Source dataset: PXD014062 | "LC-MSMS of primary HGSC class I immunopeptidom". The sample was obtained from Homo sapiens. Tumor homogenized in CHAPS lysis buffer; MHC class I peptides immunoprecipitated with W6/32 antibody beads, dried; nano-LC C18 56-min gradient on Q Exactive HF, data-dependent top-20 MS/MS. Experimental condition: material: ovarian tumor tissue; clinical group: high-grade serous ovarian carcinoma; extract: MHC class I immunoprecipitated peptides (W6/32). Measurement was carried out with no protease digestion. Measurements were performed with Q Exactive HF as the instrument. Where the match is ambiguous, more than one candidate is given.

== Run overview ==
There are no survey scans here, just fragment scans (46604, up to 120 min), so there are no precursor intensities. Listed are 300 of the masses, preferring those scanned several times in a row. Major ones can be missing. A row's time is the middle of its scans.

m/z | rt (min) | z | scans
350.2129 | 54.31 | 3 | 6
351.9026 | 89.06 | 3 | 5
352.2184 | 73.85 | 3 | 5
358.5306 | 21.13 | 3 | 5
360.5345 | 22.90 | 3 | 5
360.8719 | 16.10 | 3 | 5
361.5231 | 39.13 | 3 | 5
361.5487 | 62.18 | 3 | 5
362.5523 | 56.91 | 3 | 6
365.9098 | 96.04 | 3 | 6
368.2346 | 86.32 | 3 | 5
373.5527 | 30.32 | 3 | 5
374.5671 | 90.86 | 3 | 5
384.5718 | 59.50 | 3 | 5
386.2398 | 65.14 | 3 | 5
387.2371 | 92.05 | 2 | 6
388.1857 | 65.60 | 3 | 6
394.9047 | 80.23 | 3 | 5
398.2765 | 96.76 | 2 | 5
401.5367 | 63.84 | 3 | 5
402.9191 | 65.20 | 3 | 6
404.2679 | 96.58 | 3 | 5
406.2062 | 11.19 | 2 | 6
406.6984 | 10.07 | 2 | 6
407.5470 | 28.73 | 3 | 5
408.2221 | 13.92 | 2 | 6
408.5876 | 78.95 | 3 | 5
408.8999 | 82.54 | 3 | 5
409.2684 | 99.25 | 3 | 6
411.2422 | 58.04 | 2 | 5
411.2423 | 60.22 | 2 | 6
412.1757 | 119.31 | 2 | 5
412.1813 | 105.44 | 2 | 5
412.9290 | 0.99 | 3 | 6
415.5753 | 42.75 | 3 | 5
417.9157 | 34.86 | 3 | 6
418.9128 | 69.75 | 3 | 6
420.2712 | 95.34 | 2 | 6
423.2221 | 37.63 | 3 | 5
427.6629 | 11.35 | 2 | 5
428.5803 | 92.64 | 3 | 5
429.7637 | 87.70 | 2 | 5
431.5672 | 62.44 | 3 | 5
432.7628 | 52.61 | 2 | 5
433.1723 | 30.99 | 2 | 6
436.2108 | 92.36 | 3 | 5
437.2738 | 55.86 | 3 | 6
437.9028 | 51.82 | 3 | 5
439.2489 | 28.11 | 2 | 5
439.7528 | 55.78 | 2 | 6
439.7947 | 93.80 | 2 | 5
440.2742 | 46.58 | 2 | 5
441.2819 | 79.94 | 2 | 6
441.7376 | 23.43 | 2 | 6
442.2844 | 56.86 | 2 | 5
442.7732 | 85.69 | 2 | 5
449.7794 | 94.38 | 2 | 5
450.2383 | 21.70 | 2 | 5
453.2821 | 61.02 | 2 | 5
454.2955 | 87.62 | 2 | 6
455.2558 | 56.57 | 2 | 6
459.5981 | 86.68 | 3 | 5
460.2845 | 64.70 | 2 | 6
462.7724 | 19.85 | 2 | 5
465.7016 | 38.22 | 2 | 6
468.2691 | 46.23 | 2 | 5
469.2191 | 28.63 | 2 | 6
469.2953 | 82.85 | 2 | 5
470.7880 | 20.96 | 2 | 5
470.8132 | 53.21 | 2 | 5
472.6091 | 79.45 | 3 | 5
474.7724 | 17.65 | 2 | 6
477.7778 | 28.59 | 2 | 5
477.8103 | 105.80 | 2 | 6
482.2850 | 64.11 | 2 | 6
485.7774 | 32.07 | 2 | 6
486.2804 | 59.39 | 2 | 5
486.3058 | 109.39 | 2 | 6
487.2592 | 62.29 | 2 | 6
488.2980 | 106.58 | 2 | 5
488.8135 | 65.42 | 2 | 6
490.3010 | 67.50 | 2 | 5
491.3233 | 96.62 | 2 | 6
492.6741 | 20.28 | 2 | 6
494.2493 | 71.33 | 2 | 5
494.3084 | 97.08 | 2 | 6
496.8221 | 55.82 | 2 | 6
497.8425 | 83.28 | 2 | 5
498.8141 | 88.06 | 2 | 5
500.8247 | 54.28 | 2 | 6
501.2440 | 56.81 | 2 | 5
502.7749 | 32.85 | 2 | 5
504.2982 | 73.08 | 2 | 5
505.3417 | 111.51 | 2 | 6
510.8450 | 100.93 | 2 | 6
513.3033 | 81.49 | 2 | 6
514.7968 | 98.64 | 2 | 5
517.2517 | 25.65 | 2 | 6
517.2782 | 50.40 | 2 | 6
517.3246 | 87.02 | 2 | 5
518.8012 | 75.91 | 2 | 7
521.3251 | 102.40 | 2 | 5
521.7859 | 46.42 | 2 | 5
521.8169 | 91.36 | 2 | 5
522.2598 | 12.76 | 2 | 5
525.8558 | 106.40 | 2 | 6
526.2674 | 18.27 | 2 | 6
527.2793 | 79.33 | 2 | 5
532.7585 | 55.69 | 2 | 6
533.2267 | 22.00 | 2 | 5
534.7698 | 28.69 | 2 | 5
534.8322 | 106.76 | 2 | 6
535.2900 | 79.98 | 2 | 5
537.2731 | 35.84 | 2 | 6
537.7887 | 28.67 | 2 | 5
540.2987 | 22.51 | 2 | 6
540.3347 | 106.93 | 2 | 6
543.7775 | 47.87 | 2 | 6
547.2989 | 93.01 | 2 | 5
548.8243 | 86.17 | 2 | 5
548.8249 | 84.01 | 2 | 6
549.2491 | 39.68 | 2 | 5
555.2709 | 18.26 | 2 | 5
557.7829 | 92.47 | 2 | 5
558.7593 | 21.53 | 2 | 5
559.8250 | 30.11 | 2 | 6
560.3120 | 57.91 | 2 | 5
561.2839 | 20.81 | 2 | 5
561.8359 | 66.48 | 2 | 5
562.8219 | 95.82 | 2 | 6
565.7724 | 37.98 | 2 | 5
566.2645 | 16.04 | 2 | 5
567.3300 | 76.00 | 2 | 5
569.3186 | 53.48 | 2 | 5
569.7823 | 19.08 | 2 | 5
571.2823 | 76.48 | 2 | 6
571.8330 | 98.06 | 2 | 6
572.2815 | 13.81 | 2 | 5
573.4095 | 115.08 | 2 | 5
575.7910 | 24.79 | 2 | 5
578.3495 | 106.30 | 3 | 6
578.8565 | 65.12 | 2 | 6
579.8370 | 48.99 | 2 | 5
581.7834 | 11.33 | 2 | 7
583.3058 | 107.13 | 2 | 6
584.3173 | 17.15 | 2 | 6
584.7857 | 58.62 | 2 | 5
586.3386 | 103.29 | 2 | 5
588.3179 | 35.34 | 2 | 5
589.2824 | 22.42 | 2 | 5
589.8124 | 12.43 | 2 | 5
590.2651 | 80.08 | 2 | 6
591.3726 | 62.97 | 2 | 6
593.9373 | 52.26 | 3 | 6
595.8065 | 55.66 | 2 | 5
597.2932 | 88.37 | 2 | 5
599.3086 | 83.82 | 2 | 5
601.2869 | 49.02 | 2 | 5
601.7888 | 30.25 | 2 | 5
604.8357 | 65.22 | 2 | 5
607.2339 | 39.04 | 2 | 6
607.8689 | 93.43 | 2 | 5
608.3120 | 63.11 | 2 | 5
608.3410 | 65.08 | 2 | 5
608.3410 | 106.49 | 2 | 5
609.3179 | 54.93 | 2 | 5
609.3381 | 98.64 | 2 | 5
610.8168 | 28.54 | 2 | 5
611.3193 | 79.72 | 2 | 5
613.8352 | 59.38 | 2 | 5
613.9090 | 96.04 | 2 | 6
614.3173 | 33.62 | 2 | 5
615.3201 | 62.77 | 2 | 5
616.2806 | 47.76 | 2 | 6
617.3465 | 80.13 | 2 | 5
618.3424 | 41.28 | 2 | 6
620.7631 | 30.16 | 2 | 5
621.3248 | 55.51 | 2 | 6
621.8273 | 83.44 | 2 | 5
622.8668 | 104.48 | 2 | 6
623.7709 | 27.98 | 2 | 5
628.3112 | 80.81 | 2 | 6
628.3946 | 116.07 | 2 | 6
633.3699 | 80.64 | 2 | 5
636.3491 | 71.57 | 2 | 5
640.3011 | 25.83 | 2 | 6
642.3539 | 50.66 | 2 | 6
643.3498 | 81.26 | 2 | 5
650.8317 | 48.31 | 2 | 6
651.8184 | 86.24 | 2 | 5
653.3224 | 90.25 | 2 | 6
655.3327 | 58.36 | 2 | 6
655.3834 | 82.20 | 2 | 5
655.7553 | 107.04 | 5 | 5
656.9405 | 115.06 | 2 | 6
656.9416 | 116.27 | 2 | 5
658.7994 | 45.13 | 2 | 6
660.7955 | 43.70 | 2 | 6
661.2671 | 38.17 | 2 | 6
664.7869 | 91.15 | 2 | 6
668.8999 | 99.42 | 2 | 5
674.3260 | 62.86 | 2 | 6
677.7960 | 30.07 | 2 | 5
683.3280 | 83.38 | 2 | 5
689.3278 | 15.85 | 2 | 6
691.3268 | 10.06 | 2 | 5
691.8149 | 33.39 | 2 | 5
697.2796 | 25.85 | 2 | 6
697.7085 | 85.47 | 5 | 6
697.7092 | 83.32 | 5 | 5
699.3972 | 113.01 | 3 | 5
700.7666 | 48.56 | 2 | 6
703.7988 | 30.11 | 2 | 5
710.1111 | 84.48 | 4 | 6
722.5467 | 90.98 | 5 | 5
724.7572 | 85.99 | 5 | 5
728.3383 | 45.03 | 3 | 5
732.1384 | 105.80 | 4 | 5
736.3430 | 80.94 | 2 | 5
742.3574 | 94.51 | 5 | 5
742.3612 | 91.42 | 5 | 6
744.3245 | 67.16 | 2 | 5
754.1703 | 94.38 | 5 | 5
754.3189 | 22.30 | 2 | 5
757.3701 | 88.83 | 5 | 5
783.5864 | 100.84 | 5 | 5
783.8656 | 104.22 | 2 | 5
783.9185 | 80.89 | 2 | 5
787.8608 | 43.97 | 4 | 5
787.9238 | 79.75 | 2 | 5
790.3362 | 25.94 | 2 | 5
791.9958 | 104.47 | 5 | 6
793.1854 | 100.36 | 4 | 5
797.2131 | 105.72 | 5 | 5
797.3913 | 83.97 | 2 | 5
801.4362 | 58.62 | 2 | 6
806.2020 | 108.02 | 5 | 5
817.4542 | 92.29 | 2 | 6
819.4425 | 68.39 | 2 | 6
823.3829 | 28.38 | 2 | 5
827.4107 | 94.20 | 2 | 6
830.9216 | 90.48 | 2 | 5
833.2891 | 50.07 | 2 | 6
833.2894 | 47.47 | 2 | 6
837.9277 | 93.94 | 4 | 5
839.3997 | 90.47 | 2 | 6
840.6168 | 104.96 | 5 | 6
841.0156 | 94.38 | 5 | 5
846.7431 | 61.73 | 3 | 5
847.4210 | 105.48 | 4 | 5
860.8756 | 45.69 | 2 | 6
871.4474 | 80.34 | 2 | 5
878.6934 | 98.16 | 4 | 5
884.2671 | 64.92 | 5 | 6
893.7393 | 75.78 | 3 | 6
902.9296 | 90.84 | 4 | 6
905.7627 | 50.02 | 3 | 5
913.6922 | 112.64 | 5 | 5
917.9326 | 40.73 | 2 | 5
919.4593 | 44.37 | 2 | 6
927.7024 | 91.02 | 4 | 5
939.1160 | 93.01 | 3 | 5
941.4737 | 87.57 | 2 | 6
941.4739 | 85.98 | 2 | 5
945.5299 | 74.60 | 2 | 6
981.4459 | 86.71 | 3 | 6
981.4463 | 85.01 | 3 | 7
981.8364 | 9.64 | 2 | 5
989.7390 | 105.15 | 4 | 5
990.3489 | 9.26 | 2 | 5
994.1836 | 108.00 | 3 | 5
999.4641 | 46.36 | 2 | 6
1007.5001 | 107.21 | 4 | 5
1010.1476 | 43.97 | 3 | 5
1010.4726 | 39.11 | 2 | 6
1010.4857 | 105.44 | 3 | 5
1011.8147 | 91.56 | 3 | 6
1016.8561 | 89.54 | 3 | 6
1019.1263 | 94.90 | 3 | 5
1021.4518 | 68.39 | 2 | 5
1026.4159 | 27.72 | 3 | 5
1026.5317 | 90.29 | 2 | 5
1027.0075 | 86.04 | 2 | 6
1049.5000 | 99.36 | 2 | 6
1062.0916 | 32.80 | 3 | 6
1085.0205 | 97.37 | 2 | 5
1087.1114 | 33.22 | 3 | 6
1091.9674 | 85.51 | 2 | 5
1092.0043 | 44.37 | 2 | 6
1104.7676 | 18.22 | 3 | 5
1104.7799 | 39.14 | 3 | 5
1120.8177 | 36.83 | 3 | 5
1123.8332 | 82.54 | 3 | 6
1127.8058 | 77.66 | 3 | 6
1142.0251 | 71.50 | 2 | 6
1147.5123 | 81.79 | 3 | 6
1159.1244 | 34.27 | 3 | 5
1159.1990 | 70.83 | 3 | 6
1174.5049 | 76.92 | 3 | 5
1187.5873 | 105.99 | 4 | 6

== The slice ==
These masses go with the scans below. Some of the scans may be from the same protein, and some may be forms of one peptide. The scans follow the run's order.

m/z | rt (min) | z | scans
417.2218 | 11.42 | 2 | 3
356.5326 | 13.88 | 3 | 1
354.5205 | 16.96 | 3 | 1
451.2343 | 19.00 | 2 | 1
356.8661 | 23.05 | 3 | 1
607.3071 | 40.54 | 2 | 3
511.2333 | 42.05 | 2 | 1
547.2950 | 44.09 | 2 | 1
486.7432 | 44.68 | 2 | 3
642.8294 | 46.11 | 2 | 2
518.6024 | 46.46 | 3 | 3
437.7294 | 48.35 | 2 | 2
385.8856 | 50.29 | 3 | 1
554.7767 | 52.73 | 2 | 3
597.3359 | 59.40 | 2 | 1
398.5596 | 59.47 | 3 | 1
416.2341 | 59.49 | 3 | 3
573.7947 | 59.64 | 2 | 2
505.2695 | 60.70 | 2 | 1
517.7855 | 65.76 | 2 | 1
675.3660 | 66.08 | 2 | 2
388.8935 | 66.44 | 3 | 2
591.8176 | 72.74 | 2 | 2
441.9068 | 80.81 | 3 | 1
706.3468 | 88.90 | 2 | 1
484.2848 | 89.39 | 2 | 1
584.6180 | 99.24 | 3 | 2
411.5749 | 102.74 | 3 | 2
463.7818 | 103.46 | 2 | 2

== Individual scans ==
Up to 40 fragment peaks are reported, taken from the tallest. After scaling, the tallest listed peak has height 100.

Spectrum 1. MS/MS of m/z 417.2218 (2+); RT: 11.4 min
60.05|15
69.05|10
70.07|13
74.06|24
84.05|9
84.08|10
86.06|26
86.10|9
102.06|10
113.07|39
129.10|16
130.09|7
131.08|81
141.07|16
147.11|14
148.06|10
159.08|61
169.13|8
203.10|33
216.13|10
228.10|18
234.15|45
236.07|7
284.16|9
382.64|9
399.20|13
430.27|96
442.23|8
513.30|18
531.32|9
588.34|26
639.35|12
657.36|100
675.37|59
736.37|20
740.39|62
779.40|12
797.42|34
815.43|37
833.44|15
Sequence: GTSGTPVSK (prob. 99%)
Peak assignments:
657.36 y_7-H2O
430.27 y_4
131.08 a_2
159.08 b_2
675.37 y_7
234.15 y_2
588.34 y_6
74.06 imm T
513.30 y_5-H2O
228.10 b_3-H2O
141.07 b_2-H2O
129.10 y_1-H2O
833.44 prec
60.05 imm S
147.11 y_1
70.07 imm P
216.13 y_2-H2O
84.08 imm K-NH3
284.16 int PVS
531.32 y_5
130.09 y_1-NH3

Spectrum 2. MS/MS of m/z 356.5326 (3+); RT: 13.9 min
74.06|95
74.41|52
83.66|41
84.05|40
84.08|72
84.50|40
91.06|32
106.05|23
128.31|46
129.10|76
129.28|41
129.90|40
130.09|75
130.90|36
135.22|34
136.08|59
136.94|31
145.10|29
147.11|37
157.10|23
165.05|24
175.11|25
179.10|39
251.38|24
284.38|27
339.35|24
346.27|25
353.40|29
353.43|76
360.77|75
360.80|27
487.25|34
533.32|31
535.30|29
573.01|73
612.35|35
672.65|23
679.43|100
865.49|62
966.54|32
Sequence: TTADFRTKK (prob. 98%)
Peak assignments:
679.43 y_5
74.06 y_1^2+
129.10 y_1-H2O
130.09 y_1-NH3
84.08 imm K-NH3
865.49 y_7
147.11 y_1
966.54 y_8
533.32 int FRTK
175.11 a_2

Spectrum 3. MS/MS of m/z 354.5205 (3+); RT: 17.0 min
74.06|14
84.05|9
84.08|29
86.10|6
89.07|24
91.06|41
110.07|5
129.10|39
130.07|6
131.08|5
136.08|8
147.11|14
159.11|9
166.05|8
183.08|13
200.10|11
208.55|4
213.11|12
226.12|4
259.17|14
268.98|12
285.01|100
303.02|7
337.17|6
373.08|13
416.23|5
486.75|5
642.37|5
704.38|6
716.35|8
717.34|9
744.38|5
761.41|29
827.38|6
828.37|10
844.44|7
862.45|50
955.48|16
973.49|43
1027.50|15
Sequence: AQTGTRWNK (prob. 99%)
Peak assignments:
862.45 y_7
973.49 y_8-NH3
129.10 y_1-H2O
84.08 imm K-NH3
761.41 y_6
147.11 y_1
74.06 y_1^2+
183.08 b_2-NH3
200.10 b_2
84.05 imm Q-NH3
844.44 y_7-H2O
704.38 y_5
744.38 y_6-NH3
486.75 y_8-H2O^2+
131.08 y_2^2+
416.23 int TGTR

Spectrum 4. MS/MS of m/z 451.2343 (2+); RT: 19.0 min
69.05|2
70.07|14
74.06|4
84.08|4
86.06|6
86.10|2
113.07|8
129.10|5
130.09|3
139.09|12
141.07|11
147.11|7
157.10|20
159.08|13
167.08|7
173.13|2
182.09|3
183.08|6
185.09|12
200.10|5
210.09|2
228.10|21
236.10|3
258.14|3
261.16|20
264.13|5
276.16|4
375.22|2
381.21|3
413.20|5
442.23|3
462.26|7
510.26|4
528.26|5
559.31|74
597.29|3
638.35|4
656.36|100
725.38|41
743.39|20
Sequence: GTSPPSVEK (prob. 99%)
Peak assignments:
656.36 y_6
559.31 y_5
725.38 y_7-H2O
228.10 b_3-H2O
157.10 int SP-CO
743.39 y_7
70.07 imm P
159.08 b_2
185.09 int SP
141.07 b_2-H2O
462.26 y_4
167.08 int SP-H2O
147.11 y_1
413.20 int PSVE
129.10 y_1-H2O
510.26 int PPSVE
276.16 y_2
84.08 imm K-NH3
638.35 y_6-H2O
74.06 imm T
442.23 prec-H2O^2+
381.21 int PPSV
130.09 y_1-NH3
258.14 y_2-H2O
375.22 y_3

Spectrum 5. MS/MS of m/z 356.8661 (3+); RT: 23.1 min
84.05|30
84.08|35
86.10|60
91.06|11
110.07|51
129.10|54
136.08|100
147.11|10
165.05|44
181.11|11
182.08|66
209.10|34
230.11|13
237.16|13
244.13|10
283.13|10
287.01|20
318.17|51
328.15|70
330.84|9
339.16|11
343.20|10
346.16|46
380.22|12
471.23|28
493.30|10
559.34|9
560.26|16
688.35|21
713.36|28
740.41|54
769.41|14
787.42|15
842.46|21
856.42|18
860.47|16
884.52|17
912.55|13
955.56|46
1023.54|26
Sequence: TQVPPKHVY (prob. 90%)
Peak assignments:
136.08 imm Y
182.08 y_1
740.41 y_6
110.07 imm H
84.08 imm K-NH3
84.05 imm Q-NH3
230.11 b_2
559.34 int PPKHV

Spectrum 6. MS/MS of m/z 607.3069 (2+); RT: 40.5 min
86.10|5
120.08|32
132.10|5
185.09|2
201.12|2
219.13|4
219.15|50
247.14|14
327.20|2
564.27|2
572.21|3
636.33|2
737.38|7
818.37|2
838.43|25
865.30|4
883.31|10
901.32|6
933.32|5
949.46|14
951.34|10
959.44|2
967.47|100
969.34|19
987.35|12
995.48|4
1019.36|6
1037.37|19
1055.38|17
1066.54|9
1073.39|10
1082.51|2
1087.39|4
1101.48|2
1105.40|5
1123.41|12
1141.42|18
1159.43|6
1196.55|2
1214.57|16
Sequence: FVETTRSSSSL (prob. 99%)
Peak assignments:
967.47 y_9
219.15 a_2
120.08 imm F
838.43 y_8
949.46 y_9-H2O
247.14 b_2
1066.54 y_10
737.38 y_7
86.10 imm L/I
132.10 y_1
219.13 y_2
995.48 b_9
1082.51 b_10
636.33 y_6
201.12 y_2-H2O

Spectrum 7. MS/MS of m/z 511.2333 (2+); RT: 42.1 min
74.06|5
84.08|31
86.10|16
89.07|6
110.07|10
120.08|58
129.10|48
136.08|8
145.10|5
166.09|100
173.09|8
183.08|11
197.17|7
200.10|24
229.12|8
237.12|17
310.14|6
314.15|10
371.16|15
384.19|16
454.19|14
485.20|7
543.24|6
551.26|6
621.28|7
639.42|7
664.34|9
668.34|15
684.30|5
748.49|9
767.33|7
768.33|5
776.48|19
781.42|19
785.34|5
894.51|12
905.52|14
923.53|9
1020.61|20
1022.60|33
Sequence: AQNPSGETAF (prob. 99%)
Peak assignments:
166.09 y_1
120.08 imm F
200.10 b_2
237.12 y_2
371.16 int PSGE
183.08 b_2-NH3
314.15 b_3
767.33 b_8-H2O
543.24 int PSGETA
785.34 b_8
74.06 imm T
684.30 b_7
Further peaks fit a co-eluting peptide: KLIGQVHEV (2+, m/z 511.80): y_3 384.19, b_6 639.42, y_6 668.34, b_7 776.48, y_7 781.42, y_8 894.51, b_8 905.52

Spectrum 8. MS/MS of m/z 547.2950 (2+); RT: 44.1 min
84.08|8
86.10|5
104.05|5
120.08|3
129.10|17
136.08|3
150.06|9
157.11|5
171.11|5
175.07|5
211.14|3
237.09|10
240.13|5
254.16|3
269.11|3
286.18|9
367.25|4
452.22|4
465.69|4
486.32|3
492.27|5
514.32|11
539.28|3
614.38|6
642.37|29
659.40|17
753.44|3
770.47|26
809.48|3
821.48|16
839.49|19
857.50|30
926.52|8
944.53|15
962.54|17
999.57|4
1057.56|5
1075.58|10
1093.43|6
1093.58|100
Sequence: RPLFQKSSM (prob. 99%)
Peak assignments:
1093.58 prec
857.50 b_7
642.37 b_5
770.47 b_6
839.49 b_7-H2O
944.53 b_8
514.32 b_4
237.09 y_2
150.06 y_1
84.08 imm K-NH3
926.52 b_8-H2O
614.38 a_5
86.10 imm L/I
104.05 imm M
175.07 int SS
367.25 b_3
452.22 y_4
211.14 int PL
753.44 b_6-NH3
486.32 a_4
254.16 b_2
120.08 imm F

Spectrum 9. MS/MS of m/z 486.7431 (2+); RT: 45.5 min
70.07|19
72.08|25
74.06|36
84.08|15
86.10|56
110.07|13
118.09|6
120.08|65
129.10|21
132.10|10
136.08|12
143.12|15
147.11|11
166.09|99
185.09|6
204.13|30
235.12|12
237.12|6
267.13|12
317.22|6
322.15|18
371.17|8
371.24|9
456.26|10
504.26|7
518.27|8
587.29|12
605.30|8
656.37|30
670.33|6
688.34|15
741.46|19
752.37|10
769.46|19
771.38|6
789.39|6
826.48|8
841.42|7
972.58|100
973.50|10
Sequence: SPHPVSTTF (prob. 99%)
Peak assignments:
166.09 y_1
120.08 imm F
74.06 imm T
72.08 imm V
70.07 imm P
322.15 b_3
688.34 b_7-H2O
110.07 imm H
267.13 y_2
587.29 b_6-H2O
518.27 b_5
605.30 b_6
185.09 b_2
789.39 b_8-H2O

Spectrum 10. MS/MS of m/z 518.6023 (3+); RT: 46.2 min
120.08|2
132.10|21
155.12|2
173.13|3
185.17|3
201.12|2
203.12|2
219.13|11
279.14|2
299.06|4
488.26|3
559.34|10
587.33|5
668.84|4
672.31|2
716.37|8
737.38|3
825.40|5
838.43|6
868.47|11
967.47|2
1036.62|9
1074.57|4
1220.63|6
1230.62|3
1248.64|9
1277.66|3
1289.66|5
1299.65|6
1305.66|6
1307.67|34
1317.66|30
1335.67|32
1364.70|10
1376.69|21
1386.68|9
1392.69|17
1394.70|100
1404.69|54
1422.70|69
Relative to scan 6, the neutral mass is about 340.19 Da heavier. The peaks in common include scan 6's y_1, y_2, y_7, y_8 and y_9. Moved by the same mass: scan 6's b_2 to 587.33 (b_5 here), b_9 to 1335.67 (b_12 here), b_10 to 1422.70 (b_13 here).
Sequence: SPRFVETTRSSSSL (prob. 99%)
Peak assignments:
1394.70 a_13
1422.70 b_13
1404.69 b_13-H2O
1307.67 a_12
1335.67 b_12
1317.66 b_12-H2O
132.10 y_1
219.13 y_2
559.34 a_5
1248.64 b_11
716.37 b_6
838.43 y_8
587.33 b_5
1074.57 b_9
1230.62 b_11-H2O
737.38 y_7
488.26 b_4
967.47 y_9
201.12 y_2-H2O
120.08 imm F

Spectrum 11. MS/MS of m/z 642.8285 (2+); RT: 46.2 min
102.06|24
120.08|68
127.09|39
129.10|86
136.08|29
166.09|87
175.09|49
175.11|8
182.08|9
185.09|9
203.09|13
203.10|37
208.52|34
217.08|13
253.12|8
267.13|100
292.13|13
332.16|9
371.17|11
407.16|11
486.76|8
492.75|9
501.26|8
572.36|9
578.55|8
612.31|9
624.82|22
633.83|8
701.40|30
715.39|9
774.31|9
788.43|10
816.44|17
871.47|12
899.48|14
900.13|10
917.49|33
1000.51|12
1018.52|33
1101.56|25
Sequence: AMKKIESETTF (prob. 99%)
Peak assignments:
267.13 y_2
166.09 y_1
120.08 imm F
175.09 a_2
203.10 int TT
1018.52 b_9
701.40 b_6
1101.56 b_10-H2O
102.06 imm E
217.08 int ES
203.09 b_2
1000.51 b_9-H2O
788.43 b_7
572.36 b_5
185.09 int TT-H2O
633.83 prec-H2O^2+
175.11 int TT-CO

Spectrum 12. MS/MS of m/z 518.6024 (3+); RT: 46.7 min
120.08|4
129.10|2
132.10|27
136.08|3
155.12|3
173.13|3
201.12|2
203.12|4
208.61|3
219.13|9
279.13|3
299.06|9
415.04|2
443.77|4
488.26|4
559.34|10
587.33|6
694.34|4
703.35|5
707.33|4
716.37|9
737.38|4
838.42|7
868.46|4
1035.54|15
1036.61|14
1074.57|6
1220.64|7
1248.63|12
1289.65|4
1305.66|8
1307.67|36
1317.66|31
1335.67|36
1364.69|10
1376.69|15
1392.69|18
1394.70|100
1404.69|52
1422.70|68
The same precursor as scan 10. Shared peaks include that scan's b_9, b_11, b_12, b_13, y_1, y_2, y_7 and y_8.
Sequence: SPRFVETTRSSSSL (prob. 99%)
Peak assignments:
1394.70 a_13
1422.70 b_13
1404.69 b_13-H2O
1335.67 b_12
1307.67 a_12
1317.66 b_12-H2O
132.10 y_1
1248.63 b_11
559.34 a_5
716.37 b_6
219.13 y_2
1220.64 a_11
838.42 y_8
587.33 b_5
1074.57 b_9
737.38 y_7
120.08 imm F
488.26 b_4
201.12 y_2-H2O

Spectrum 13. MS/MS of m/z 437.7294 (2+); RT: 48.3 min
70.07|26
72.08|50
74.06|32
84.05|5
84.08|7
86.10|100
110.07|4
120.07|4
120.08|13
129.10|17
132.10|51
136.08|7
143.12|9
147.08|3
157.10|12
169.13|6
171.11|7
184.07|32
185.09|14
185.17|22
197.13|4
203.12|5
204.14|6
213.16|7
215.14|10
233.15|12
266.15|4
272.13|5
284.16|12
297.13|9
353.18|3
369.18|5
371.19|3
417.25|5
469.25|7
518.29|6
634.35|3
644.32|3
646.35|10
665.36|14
Sequence: SPVSSPSLT (prob. 55%); else SPSPVSSTL (prob. 30%)
Peak assignments for the leading candidate:
86.10 imm L/I
72.08 imm V
74.06 imm T
70.07 imm P
185.09 b_2
233.15 y_2
157.10 a_2
284.16 b_3
215.14 y_2-H2O
169.13 int PV-CO
272.13 int SSP
197.13 int PV
120.07 y_1
266.15 b_3-H2O
371.19 b_4
353.18 b_4-H2O

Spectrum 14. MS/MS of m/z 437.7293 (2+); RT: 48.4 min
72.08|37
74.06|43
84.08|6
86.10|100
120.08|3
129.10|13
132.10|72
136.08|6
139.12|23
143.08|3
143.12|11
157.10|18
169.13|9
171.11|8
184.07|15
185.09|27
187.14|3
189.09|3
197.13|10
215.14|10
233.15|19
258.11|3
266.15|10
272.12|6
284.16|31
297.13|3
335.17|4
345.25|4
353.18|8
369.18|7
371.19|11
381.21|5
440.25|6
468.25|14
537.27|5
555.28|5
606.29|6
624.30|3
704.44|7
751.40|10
Sequence: SPSPVSSTL (prob. 98%)
Peak assignments:
86.10 imm L/I
132.10 y_1
74.06 imm T
72.08 imm V
284.16 int SPV
185.09 b_2
233.15 y_2
157.10 a_2
468.25 b_5
371.19 int SPVS
266.15 int SPV-H2O
197.13 int PV
215.14 y_2-H2O
169.13 int PV-CO
369.18 b_4
272.12 b_3
440.25 a_5
537.27 b_6-H2O
381.21 int PSPV
555.28 b_6
189.09 int ST
624.30 b_7-H2O

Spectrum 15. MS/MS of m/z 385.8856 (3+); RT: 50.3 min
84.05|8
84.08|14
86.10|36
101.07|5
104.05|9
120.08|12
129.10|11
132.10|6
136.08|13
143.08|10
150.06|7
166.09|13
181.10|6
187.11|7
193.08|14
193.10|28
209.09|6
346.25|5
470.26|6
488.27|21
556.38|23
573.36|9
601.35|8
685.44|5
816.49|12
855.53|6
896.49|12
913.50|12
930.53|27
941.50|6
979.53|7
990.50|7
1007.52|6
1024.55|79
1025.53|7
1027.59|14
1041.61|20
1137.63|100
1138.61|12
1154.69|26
Sequence: QPNMRLRQL (prob. 99%)
Peak assignments:
1024.55 b_8
86.10 imm L/I
930.53 y_7
1027.59 y_8
913.50 y_7-NH3
896.49 b_7
816.49 y_6
104.05 imm M
84.05 imm Q-NH3
132.10 y_1
209.09 b_2-NH3
1007.52 b_8-NH3
101.07 a_1
685.44 y_5

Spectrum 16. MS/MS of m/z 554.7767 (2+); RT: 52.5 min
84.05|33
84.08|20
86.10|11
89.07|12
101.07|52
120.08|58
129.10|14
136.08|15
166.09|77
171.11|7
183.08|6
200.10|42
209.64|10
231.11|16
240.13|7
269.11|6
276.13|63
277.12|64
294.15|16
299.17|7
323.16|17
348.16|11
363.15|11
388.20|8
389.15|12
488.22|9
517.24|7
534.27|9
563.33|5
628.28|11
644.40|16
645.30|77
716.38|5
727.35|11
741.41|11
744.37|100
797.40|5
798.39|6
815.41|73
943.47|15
Sequence: KQMEQVAQF (prob. 99%)
Peak assignments:
744.37 b_6
645.30 b_5
166.09 y_1
815.41 b_7
277.12 y_2-NH3
276.13 y_2-H2O
120.08 imm F
101.07 imm Q
200.10 int AQ
84.05 imm E-H2O
84.08 imm K-NH3
323.16 b_5^2+
294.15 y_2
943.47 b_8
389.15 int QME
628.28 b_5-NH3
348.16 y_3-NH3
727.35 b_6-NH3
488.22 int MEQV
388.20 b_3
517.24 b_4
240.13 b_2-NH3
171.11 int VA
299.17 int QVA
798.39 b_7-NH3
716.38 a_6
797.40 b_7-H2O

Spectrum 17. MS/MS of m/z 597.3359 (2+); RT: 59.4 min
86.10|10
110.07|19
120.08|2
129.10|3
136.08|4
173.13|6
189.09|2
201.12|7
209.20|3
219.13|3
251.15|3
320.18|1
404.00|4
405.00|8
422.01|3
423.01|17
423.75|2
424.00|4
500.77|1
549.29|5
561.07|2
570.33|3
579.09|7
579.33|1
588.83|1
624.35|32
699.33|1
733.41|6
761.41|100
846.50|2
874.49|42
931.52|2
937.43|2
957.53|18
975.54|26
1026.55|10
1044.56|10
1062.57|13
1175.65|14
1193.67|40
Sequence: RPSSPVHLTSL (prob. 99%)
Peak assignments:
761.41 b_7
874.49 b_8
1193.67 prec
624.35 b_6
975.54 b_9
110.07 imm H
957.53 b_9-H2O
1062.57 b_10
86.10 imm L/I
1044.56 b_10-H2O
201.12 y_2-H2O
733.41 a_7
219.13 y_2
570.33 y_5
251.15 int HL
189.09 int TS
846.50 a_8
320.18 y_3

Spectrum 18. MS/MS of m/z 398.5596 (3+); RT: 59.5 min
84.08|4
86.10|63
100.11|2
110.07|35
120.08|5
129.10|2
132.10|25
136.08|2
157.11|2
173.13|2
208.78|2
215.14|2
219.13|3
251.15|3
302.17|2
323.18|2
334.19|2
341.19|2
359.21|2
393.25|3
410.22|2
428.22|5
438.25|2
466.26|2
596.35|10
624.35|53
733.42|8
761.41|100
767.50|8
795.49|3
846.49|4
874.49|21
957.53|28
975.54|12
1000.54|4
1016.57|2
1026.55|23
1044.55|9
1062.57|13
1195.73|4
The same neutral mass as scan 17, in a different charge state and at about the same time. Shared peaks include scan 17's b_6, b_7, b_8, b_9, b_10 and y_2.
Sequence: RPSSPVHLTSL (prob. 99%)
Peak assignments:
761.41 b_7
86.10 imm L/I
624.35 b_6
110.07 imm H
957.53 b_9-H2O
132.10 y_1
874.49 b_8
1062.57 b_10
975.54 b_9
596.35 a_6
1044.55 b_10-H2O
733.42 a_7
428.22 b_4
846.49 a_8
219.13 y_2
251.15 int HL
323.18 b_3-H2O
334.19 int PVH
302.17 y_3-H2O
215.14 int LT
410.22 b_4-H2O
341.19 b_3

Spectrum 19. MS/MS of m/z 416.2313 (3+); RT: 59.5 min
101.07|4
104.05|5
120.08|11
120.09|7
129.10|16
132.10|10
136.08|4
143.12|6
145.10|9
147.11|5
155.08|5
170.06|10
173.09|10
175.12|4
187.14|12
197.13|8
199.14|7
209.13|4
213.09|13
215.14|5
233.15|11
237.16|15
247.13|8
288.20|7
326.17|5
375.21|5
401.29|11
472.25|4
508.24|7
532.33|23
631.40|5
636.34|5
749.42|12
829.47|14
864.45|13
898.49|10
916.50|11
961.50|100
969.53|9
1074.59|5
Sequence: ATLPDLKTMEK (prob. 90%)
Peak assignments:
961.50 y_8
129.10 y_1-H2O
864.45 y_7
213.09 int PD
749.42 y_6
187.14 int TL-CO
173.09 b_2
145.10 a_2
197.13 int TL-H2O
508.24 y_4
147.11 y_1
636.34 y_5
155.08 b_2-H2O
326.17 int LPD
215.14 int TL
375.21 y_6^2+
1074.59 y_9
104.05 imm M
472.25 y_8-H2O^2+

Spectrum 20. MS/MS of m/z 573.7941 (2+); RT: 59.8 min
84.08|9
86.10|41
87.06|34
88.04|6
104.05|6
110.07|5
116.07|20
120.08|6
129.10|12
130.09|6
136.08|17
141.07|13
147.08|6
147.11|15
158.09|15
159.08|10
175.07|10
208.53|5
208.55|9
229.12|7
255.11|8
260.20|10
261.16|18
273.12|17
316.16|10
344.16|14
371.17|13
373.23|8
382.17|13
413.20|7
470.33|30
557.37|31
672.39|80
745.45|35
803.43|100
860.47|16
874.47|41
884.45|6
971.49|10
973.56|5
Sequence: GTNAMDSPLLK (prob. 99%)
Peak assignments:
803.43 y_7
672.39 y_6
86.10 imm L/I
874.47 y_8
87.06 imm N
557.37 y_5
470.33 y_4
273.12 b_3
147.11 y_1
344.16 b_4
141.07 b_2-H2O
129.10 y_1-H2O
971.49 y_9-NH3
260.20 y_2
316.16 a_4
159.08 b_2
84.08 imm K-NH3
255.11 b_3-H2O
413.20 int DSPL
104.05 imm M
88.04 imm D
130.09 y_1-NH3

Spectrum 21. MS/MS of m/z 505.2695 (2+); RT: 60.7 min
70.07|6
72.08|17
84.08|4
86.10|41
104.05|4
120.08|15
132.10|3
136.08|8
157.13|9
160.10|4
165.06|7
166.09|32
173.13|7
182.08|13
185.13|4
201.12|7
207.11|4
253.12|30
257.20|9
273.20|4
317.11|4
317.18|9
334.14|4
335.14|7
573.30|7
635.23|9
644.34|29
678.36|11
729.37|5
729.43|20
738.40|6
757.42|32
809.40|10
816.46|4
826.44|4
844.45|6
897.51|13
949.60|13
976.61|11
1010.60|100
Sequence: VSRTEAISF (prob. 99%)
Peak assignments:
86.10 imm L/I
166.09 y_1
757.42 b_7
253.12 y_2
644.34 b_6
729.43 a_7
72.08 imm V
120.08 imm F
573.30 b_5
844.45 b_8
816.46 a_8
826.44 b_8-H2O

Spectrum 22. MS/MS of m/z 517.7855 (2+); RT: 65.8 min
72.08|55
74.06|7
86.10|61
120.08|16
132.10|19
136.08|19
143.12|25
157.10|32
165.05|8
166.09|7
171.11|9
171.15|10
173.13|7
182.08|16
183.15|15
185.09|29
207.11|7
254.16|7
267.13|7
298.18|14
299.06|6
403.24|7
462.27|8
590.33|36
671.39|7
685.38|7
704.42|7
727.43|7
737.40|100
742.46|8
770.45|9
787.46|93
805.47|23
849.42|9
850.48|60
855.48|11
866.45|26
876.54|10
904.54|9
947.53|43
Sequence: SPLFQRSSL (prob. 99%)
Peak assignments:
737.40 y_6
86.10 imm L/I
850.48 y_7
947.53 y_8
590.33 y_5
157.10 a_2
185.09 b_2
132.10 y_1
120.08 imm F
298.18 b_3
462.27 y_4

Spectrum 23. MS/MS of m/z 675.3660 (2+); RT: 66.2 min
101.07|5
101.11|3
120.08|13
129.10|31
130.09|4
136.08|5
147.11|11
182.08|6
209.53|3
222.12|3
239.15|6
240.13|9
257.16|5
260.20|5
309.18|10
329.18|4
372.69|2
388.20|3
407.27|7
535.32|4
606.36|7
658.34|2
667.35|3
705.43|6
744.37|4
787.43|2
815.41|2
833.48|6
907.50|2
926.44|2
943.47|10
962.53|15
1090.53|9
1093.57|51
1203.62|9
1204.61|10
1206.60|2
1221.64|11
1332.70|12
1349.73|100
Against scan 16, the neutral mass is about 241.18 Da heavier. The peaks in common include scan 16's b_3, b_6, b_7 and b_8. Shifted by that mass: that scan's y_1 to 407.27 (y_3 here), y_2 to 535.32 (y_4 here).
Sequence: KQMEQVAQFLK (prob. 99%)
Peak assignments:
1349.73 prec
1093.57 y_9
129.10 y_1-H2O
962.53 y_8
120.08 imm F
1221.64 y_10
147.11 y_1
943.47 b_8
1204.61 y_10-NH3
1090.53 b_9
1203.62 b_10
240.13 b_2-NH3
606.36 y_5
407.27 y_3
705.43 y_6
239.15 b_2-H2O
833.48 y_7
101.07 imm Q
260.20 y_2
257.16 b_2
744.37 b_6
130.09 y_1-NH3
535.32 y_4
101.11 a_1
388.20 b_3
815.41 b_7
926.44 b_8-NH3
372.69 b_6^2+

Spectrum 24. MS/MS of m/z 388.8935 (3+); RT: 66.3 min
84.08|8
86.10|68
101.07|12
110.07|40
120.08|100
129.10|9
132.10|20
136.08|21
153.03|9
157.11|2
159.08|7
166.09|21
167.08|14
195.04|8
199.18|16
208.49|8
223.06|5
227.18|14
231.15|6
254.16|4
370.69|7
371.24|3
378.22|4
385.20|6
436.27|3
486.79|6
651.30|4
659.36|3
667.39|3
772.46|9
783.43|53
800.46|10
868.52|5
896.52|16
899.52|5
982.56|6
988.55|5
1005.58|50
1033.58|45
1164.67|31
Sequence: RPMLERIHL (prob. 95%); else RPMELRHLL (prob. 5%)
Peak assignments for the leading candidate:
86.10 imm L/I
783.43 b_6
1005.58 a_8
1033.58 b_8
110.07 imm H
1164.67 prec
132.10 y_1
896.52 b_7
385.20 b_3
868.52 a_7
254.16 b_2
667.39 y_5

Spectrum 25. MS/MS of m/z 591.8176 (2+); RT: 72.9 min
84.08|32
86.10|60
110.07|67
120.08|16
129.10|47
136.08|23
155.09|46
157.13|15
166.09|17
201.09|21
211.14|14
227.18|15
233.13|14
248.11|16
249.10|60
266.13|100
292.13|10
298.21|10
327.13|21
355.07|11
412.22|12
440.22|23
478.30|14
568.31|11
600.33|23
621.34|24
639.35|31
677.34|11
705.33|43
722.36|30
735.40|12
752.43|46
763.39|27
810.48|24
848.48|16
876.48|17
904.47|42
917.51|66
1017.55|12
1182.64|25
Sequence: HQPDNIKALF (prob. 90%)
Peak assignments:
266.13 b_2
110.07 imm H
917.51 y_8
86.10 imm L/I
249.10 b_2-NH3
705.33 b_6
904.47 b_8
84.08 imm K-NH3
639.35 int PDNIKA
440.22 int PDNI
327.13 int PDN
166.09 y_1
120.08 imm F
248.11 b_2-H2O
478.30 y_4
1017.55 b_9
677.34 a_6
568.31 int PDNIK

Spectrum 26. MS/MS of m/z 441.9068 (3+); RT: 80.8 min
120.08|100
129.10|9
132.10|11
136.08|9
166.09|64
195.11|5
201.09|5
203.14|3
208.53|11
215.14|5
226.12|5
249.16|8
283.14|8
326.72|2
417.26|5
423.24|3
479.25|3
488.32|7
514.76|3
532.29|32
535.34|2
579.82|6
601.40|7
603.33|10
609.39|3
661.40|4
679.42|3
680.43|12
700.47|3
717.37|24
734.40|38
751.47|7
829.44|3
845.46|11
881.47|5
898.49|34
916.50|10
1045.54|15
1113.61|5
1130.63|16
Sequence: RLFDANKAELF (prob. 99%)
Peak assignments:
120.08 imm F
166.09 y_1
898.49 b_8-H2O
532.29 b_4
717.37 b_6
1045.54 b_9
845.46 b_7
916.50 b_8
603.33 b_5
579.82 b_10^2+
417.26 b_3
201.09 int AE
479.25 y_4
423.24 b_7^2+
514.76 b_9-NH3^2+

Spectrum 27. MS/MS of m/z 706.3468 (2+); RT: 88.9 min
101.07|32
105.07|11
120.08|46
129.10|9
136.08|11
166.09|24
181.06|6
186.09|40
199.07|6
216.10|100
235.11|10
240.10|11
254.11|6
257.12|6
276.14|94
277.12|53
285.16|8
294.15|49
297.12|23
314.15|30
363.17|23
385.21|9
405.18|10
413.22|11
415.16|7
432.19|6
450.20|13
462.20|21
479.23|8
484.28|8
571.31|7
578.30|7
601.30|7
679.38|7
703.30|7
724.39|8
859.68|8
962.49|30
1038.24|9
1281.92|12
Sequence: SQFSPSSLVGQQF (prob. 99%)
Peak assignments:
216.10 b_2
276.14 y_2-H2O
277.12 y_2-NH3
294.15 y_2
120.08 imm F
186.09 int GQ
101.07 imm Q
962.49 y_9
314.15 int GQQ
166.09 y_1
363.17 b_3
462.20 y_4-NH3
450.20 b_4
413.22 int VGQQ
235.11 int FS
405.18 y_3-NH3
385.21 int PSSL
484.28 int PSSLV
479.23 y_4
285.16 int VGQ
578.30 y_5
703.30 b_7-H2O
199.07 b_2-NH3
257.12 int QQ
432.19 b_4-H2O

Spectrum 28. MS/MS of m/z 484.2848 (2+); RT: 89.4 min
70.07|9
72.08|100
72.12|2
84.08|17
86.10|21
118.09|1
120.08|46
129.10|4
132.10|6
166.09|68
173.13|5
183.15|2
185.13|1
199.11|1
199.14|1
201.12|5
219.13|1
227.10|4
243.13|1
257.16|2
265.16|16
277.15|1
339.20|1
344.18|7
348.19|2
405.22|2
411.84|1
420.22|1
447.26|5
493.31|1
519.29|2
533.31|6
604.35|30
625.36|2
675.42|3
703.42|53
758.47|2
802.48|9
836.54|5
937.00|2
Sequence: KQYLAVVF (prob. 99%)
Peak assignments:
72.08 imm V
166.09 y_1
703.42 b_6
120.08 imm F
604.35 b_5
86.10 imm L/I
84.08 imm K-NH3
265.16 y_2
802.48 b_7
533.31 b_4
447.26 int YLAV
675.42 a_6
348.19 int YLA
257.16 b_2
405.22 int QYL
199.14 int VV
420.22 b_3
185.13 int LA
277.15 int YL

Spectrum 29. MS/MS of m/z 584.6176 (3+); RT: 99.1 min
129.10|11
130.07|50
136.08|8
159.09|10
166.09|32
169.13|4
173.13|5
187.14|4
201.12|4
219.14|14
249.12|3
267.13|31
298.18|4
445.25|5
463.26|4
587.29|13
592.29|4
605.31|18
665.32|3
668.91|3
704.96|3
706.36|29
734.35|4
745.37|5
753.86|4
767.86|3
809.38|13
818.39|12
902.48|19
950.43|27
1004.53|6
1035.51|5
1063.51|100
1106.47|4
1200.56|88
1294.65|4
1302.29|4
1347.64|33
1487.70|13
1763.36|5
Sequence: RLYGDESELHFWTV (prob. 99%)
Peak assignments:
1063.51 b_9
1200.56 b_10
1347.64 b_11
950.43 b_8
605.31 b_5
219.14 y_2
587.29 b_5-H2O
809.38 b_13-NH3^2+
159.09 imm W
136.08 imm Y
201.12 y_2-H2O
734.35 b_6
665.32 b_11-H2O^2+

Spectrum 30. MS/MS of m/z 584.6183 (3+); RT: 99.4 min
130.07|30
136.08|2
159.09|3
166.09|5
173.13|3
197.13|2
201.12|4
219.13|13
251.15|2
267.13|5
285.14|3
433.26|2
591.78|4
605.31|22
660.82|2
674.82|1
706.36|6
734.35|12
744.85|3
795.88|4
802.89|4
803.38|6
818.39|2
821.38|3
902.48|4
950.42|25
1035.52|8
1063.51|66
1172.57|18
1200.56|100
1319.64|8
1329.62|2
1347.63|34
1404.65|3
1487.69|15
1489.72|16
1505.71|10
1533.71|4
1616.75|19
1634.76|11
The same precursor as scan 29 and at about the same time. Shared peaks include scan 29's b_5, b_6, b_8, b_9, b_10, b_11 and y_2.
Sequence: RLYGDESELHFWTV (prob. 99%)
Peak assignments:
1200.56 b_10
1063.51 b_9
1347.63 b_11
950.42 b_8
605.31 b_5
1616.75 b_13-H2O
1172.57 a_10
219.13 y_2
734.35 b_6
1634.76 b_13
1505.71 a_12
1035.52 a_9
1319.64 a_11
201.12 y_2-H2O
1533.71 b_12
591.78 b_10-H2O^2+
159.09 imm W
821.38 b_7
285.14 int HF
1329.62 b_11-H2O
136.08 imm Y
251.15 int LH
433.26 b_3

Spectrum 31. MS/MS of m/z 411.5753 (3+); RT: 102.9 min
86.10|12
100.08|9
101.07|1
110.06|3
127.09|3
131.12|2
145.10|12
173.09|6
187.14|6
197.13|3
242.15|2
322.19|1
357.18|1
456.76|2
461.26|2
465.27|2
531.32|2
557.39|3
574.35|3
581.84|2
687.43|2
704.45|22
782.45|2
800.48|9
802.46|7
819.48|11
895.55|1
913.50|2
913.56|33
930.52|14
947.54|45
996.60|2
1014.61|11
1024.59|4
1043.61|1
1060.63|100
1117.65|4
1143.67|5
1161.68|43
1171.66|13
Sequence: ATLQDIIRRF (prob. 99%)
Peak assignments:
1060.63 y_8
947.54 y_7
1161.68 y_9
704.45 y_5
930.52 y_7-NH3
145.10 a_2
86.10 imm L/I
819.48 y_6
802.46 y_6-NH3
173.09 b_2
1143.67 y_9-H2O
574.35 y_4-NH3
687.43 y_5-NH3
242.15 int LQ
465.27 y_7-H2O^2+
461.26 y_3-NH3
322.19 y_2
1043.61 y_8-NH3
101.07 imm Q
357.18 int LQD

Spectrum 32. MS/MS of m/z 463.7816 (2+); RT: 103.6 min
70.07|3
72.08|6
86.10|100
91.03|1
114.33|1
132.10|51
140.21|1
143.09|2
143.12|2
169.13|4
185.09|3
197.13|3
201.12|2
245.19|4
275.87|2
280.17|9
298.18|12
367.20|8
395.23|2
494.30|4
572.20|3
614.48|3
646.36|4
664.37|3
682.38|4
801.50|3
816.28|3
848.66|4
Sequence: SPLPVTSLL (prob. 50%); else SPLPVTSLI (prob. 50%)
Peak assignments for the leading candidate:
86.10 imm L/I
132.10 y_1
298.18 b_3
280.17 b_3-H2O
72.08 imm V
682.38 b_7
494.30 b_5
245.19 y_2
169.13 int PV-CO
70.07 imm P
185.09 b_2
664.37 b_7-H2O
197.13 int PV
395.23 b_4
201.12 int VT

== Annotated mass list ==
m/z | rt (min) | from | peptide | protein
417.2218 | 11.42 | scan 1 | GTSGTPVSK | MUC16
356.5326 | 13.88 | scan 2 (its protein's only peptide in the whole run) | TTADFRTKK | AKAP8L (rests on one peptide)
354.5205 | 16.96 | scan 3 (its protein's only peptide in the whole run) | AQTGTRWNK | UBL5 (rests on one peptide)
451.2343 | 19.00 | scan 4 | GTSPPSVEK | MUC16
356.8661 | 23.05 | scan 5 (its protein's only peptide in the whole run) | TQVPPKHVY | KCTD17 (rests on one peptide)
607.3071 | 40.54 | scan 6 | FVETTRSSSSL | MUC16
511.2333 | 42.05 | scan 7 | AQNPSGETAF | ABHD4
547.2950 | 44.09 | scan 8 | RPLFQKSSM | MUC16
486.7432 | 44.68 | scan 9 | SPHPVSTTF | MUC16
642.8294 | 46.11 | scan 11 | AMKKIESETTF | MUC16
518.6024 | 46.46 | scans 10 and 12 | SPRFVETTRSSSSL | MUC16
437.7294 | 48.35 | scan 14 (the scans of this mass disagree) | SPSPVSSTL | MUC16
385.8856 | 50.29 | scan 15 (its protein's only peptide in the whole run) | QPNMRLRQL | PPAT (rests on one peptide)
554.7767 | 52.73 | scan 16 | KQMEQVAQF | TAGLN
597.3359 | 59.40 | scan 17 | RPSSPVHLTSL | MUC16
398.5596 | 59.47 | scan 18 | RPSSPVHLTSL | MUC16
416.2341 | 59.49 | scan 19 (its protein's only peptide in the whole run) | ATLPDLKTMEK | TEP1 (rests on one peptide)
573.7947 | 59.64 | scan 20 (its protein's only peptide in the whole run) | GTNAMDSPLLK | NAPA (rests on one peptide)
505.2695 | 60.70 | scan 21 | VSRTEAISF | MUC16
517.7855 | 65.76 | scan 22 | SPLFQRSSL | MUC16
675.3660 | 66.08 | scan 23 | KQMEQVAQFLK | TAGLN
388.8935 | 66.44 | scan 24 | RPMLERIHL | ABHD4
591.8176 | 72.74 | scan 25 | HQPDNIKALF | FKBP8
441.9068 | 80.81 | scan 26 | RLFDANKAELF | SPTBN1
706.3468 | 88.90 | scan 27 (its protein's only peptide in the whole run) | SQFSPSSLVGQQF | LSM14A (rests on one peptide)
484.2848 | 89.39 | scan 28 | KQYLAVVF | WDR11
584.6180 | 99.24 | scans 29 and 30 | RLYGDESELHFWTV | WDR11
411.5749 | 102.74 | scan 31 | ATLQDIIRRF | PYGM of Oryctolagus cuniculus (or a close relative), a contaminant
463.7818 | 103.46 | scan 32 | SPLPVTSLL (I or L uncertain) | MUC16

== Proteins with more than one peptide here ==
- Scans 1, 4, 6, 8, 9, 10, 11, 12, 14, 17, 18, 21, 22 and 32: 12 peptides of Mucin-16 (MUC16, Q8WXI7). These scans cover residues 6352-6362, 6499-6507, 6534-6544, 7122-7130, 7403-7411, 7574-7582, 7698-7706, 9717-9730, 13616-13624, 13961-13969 and 14111-14119 of its 14507 residues.
- Scans 7 and 24: 2 peptides of (Lyso)-N-acylphosphatidylethanolamine lipase (ABHD4, Q8TB40). These scans cover residues 247-256 and 268-276 of its 342 residues.
- Scans 16 and 23: 2 peptides of Transgelin (TAGLN, Q01995). These scans cover residues 89-99 of its 201 residues.
- Scans 28, 29 and 30: 2 peptides of WD repeat-containing protein 11 (WDR11, Q9BZH6). These scans cover residues 580-587 and 918-931 of its 1224 residues.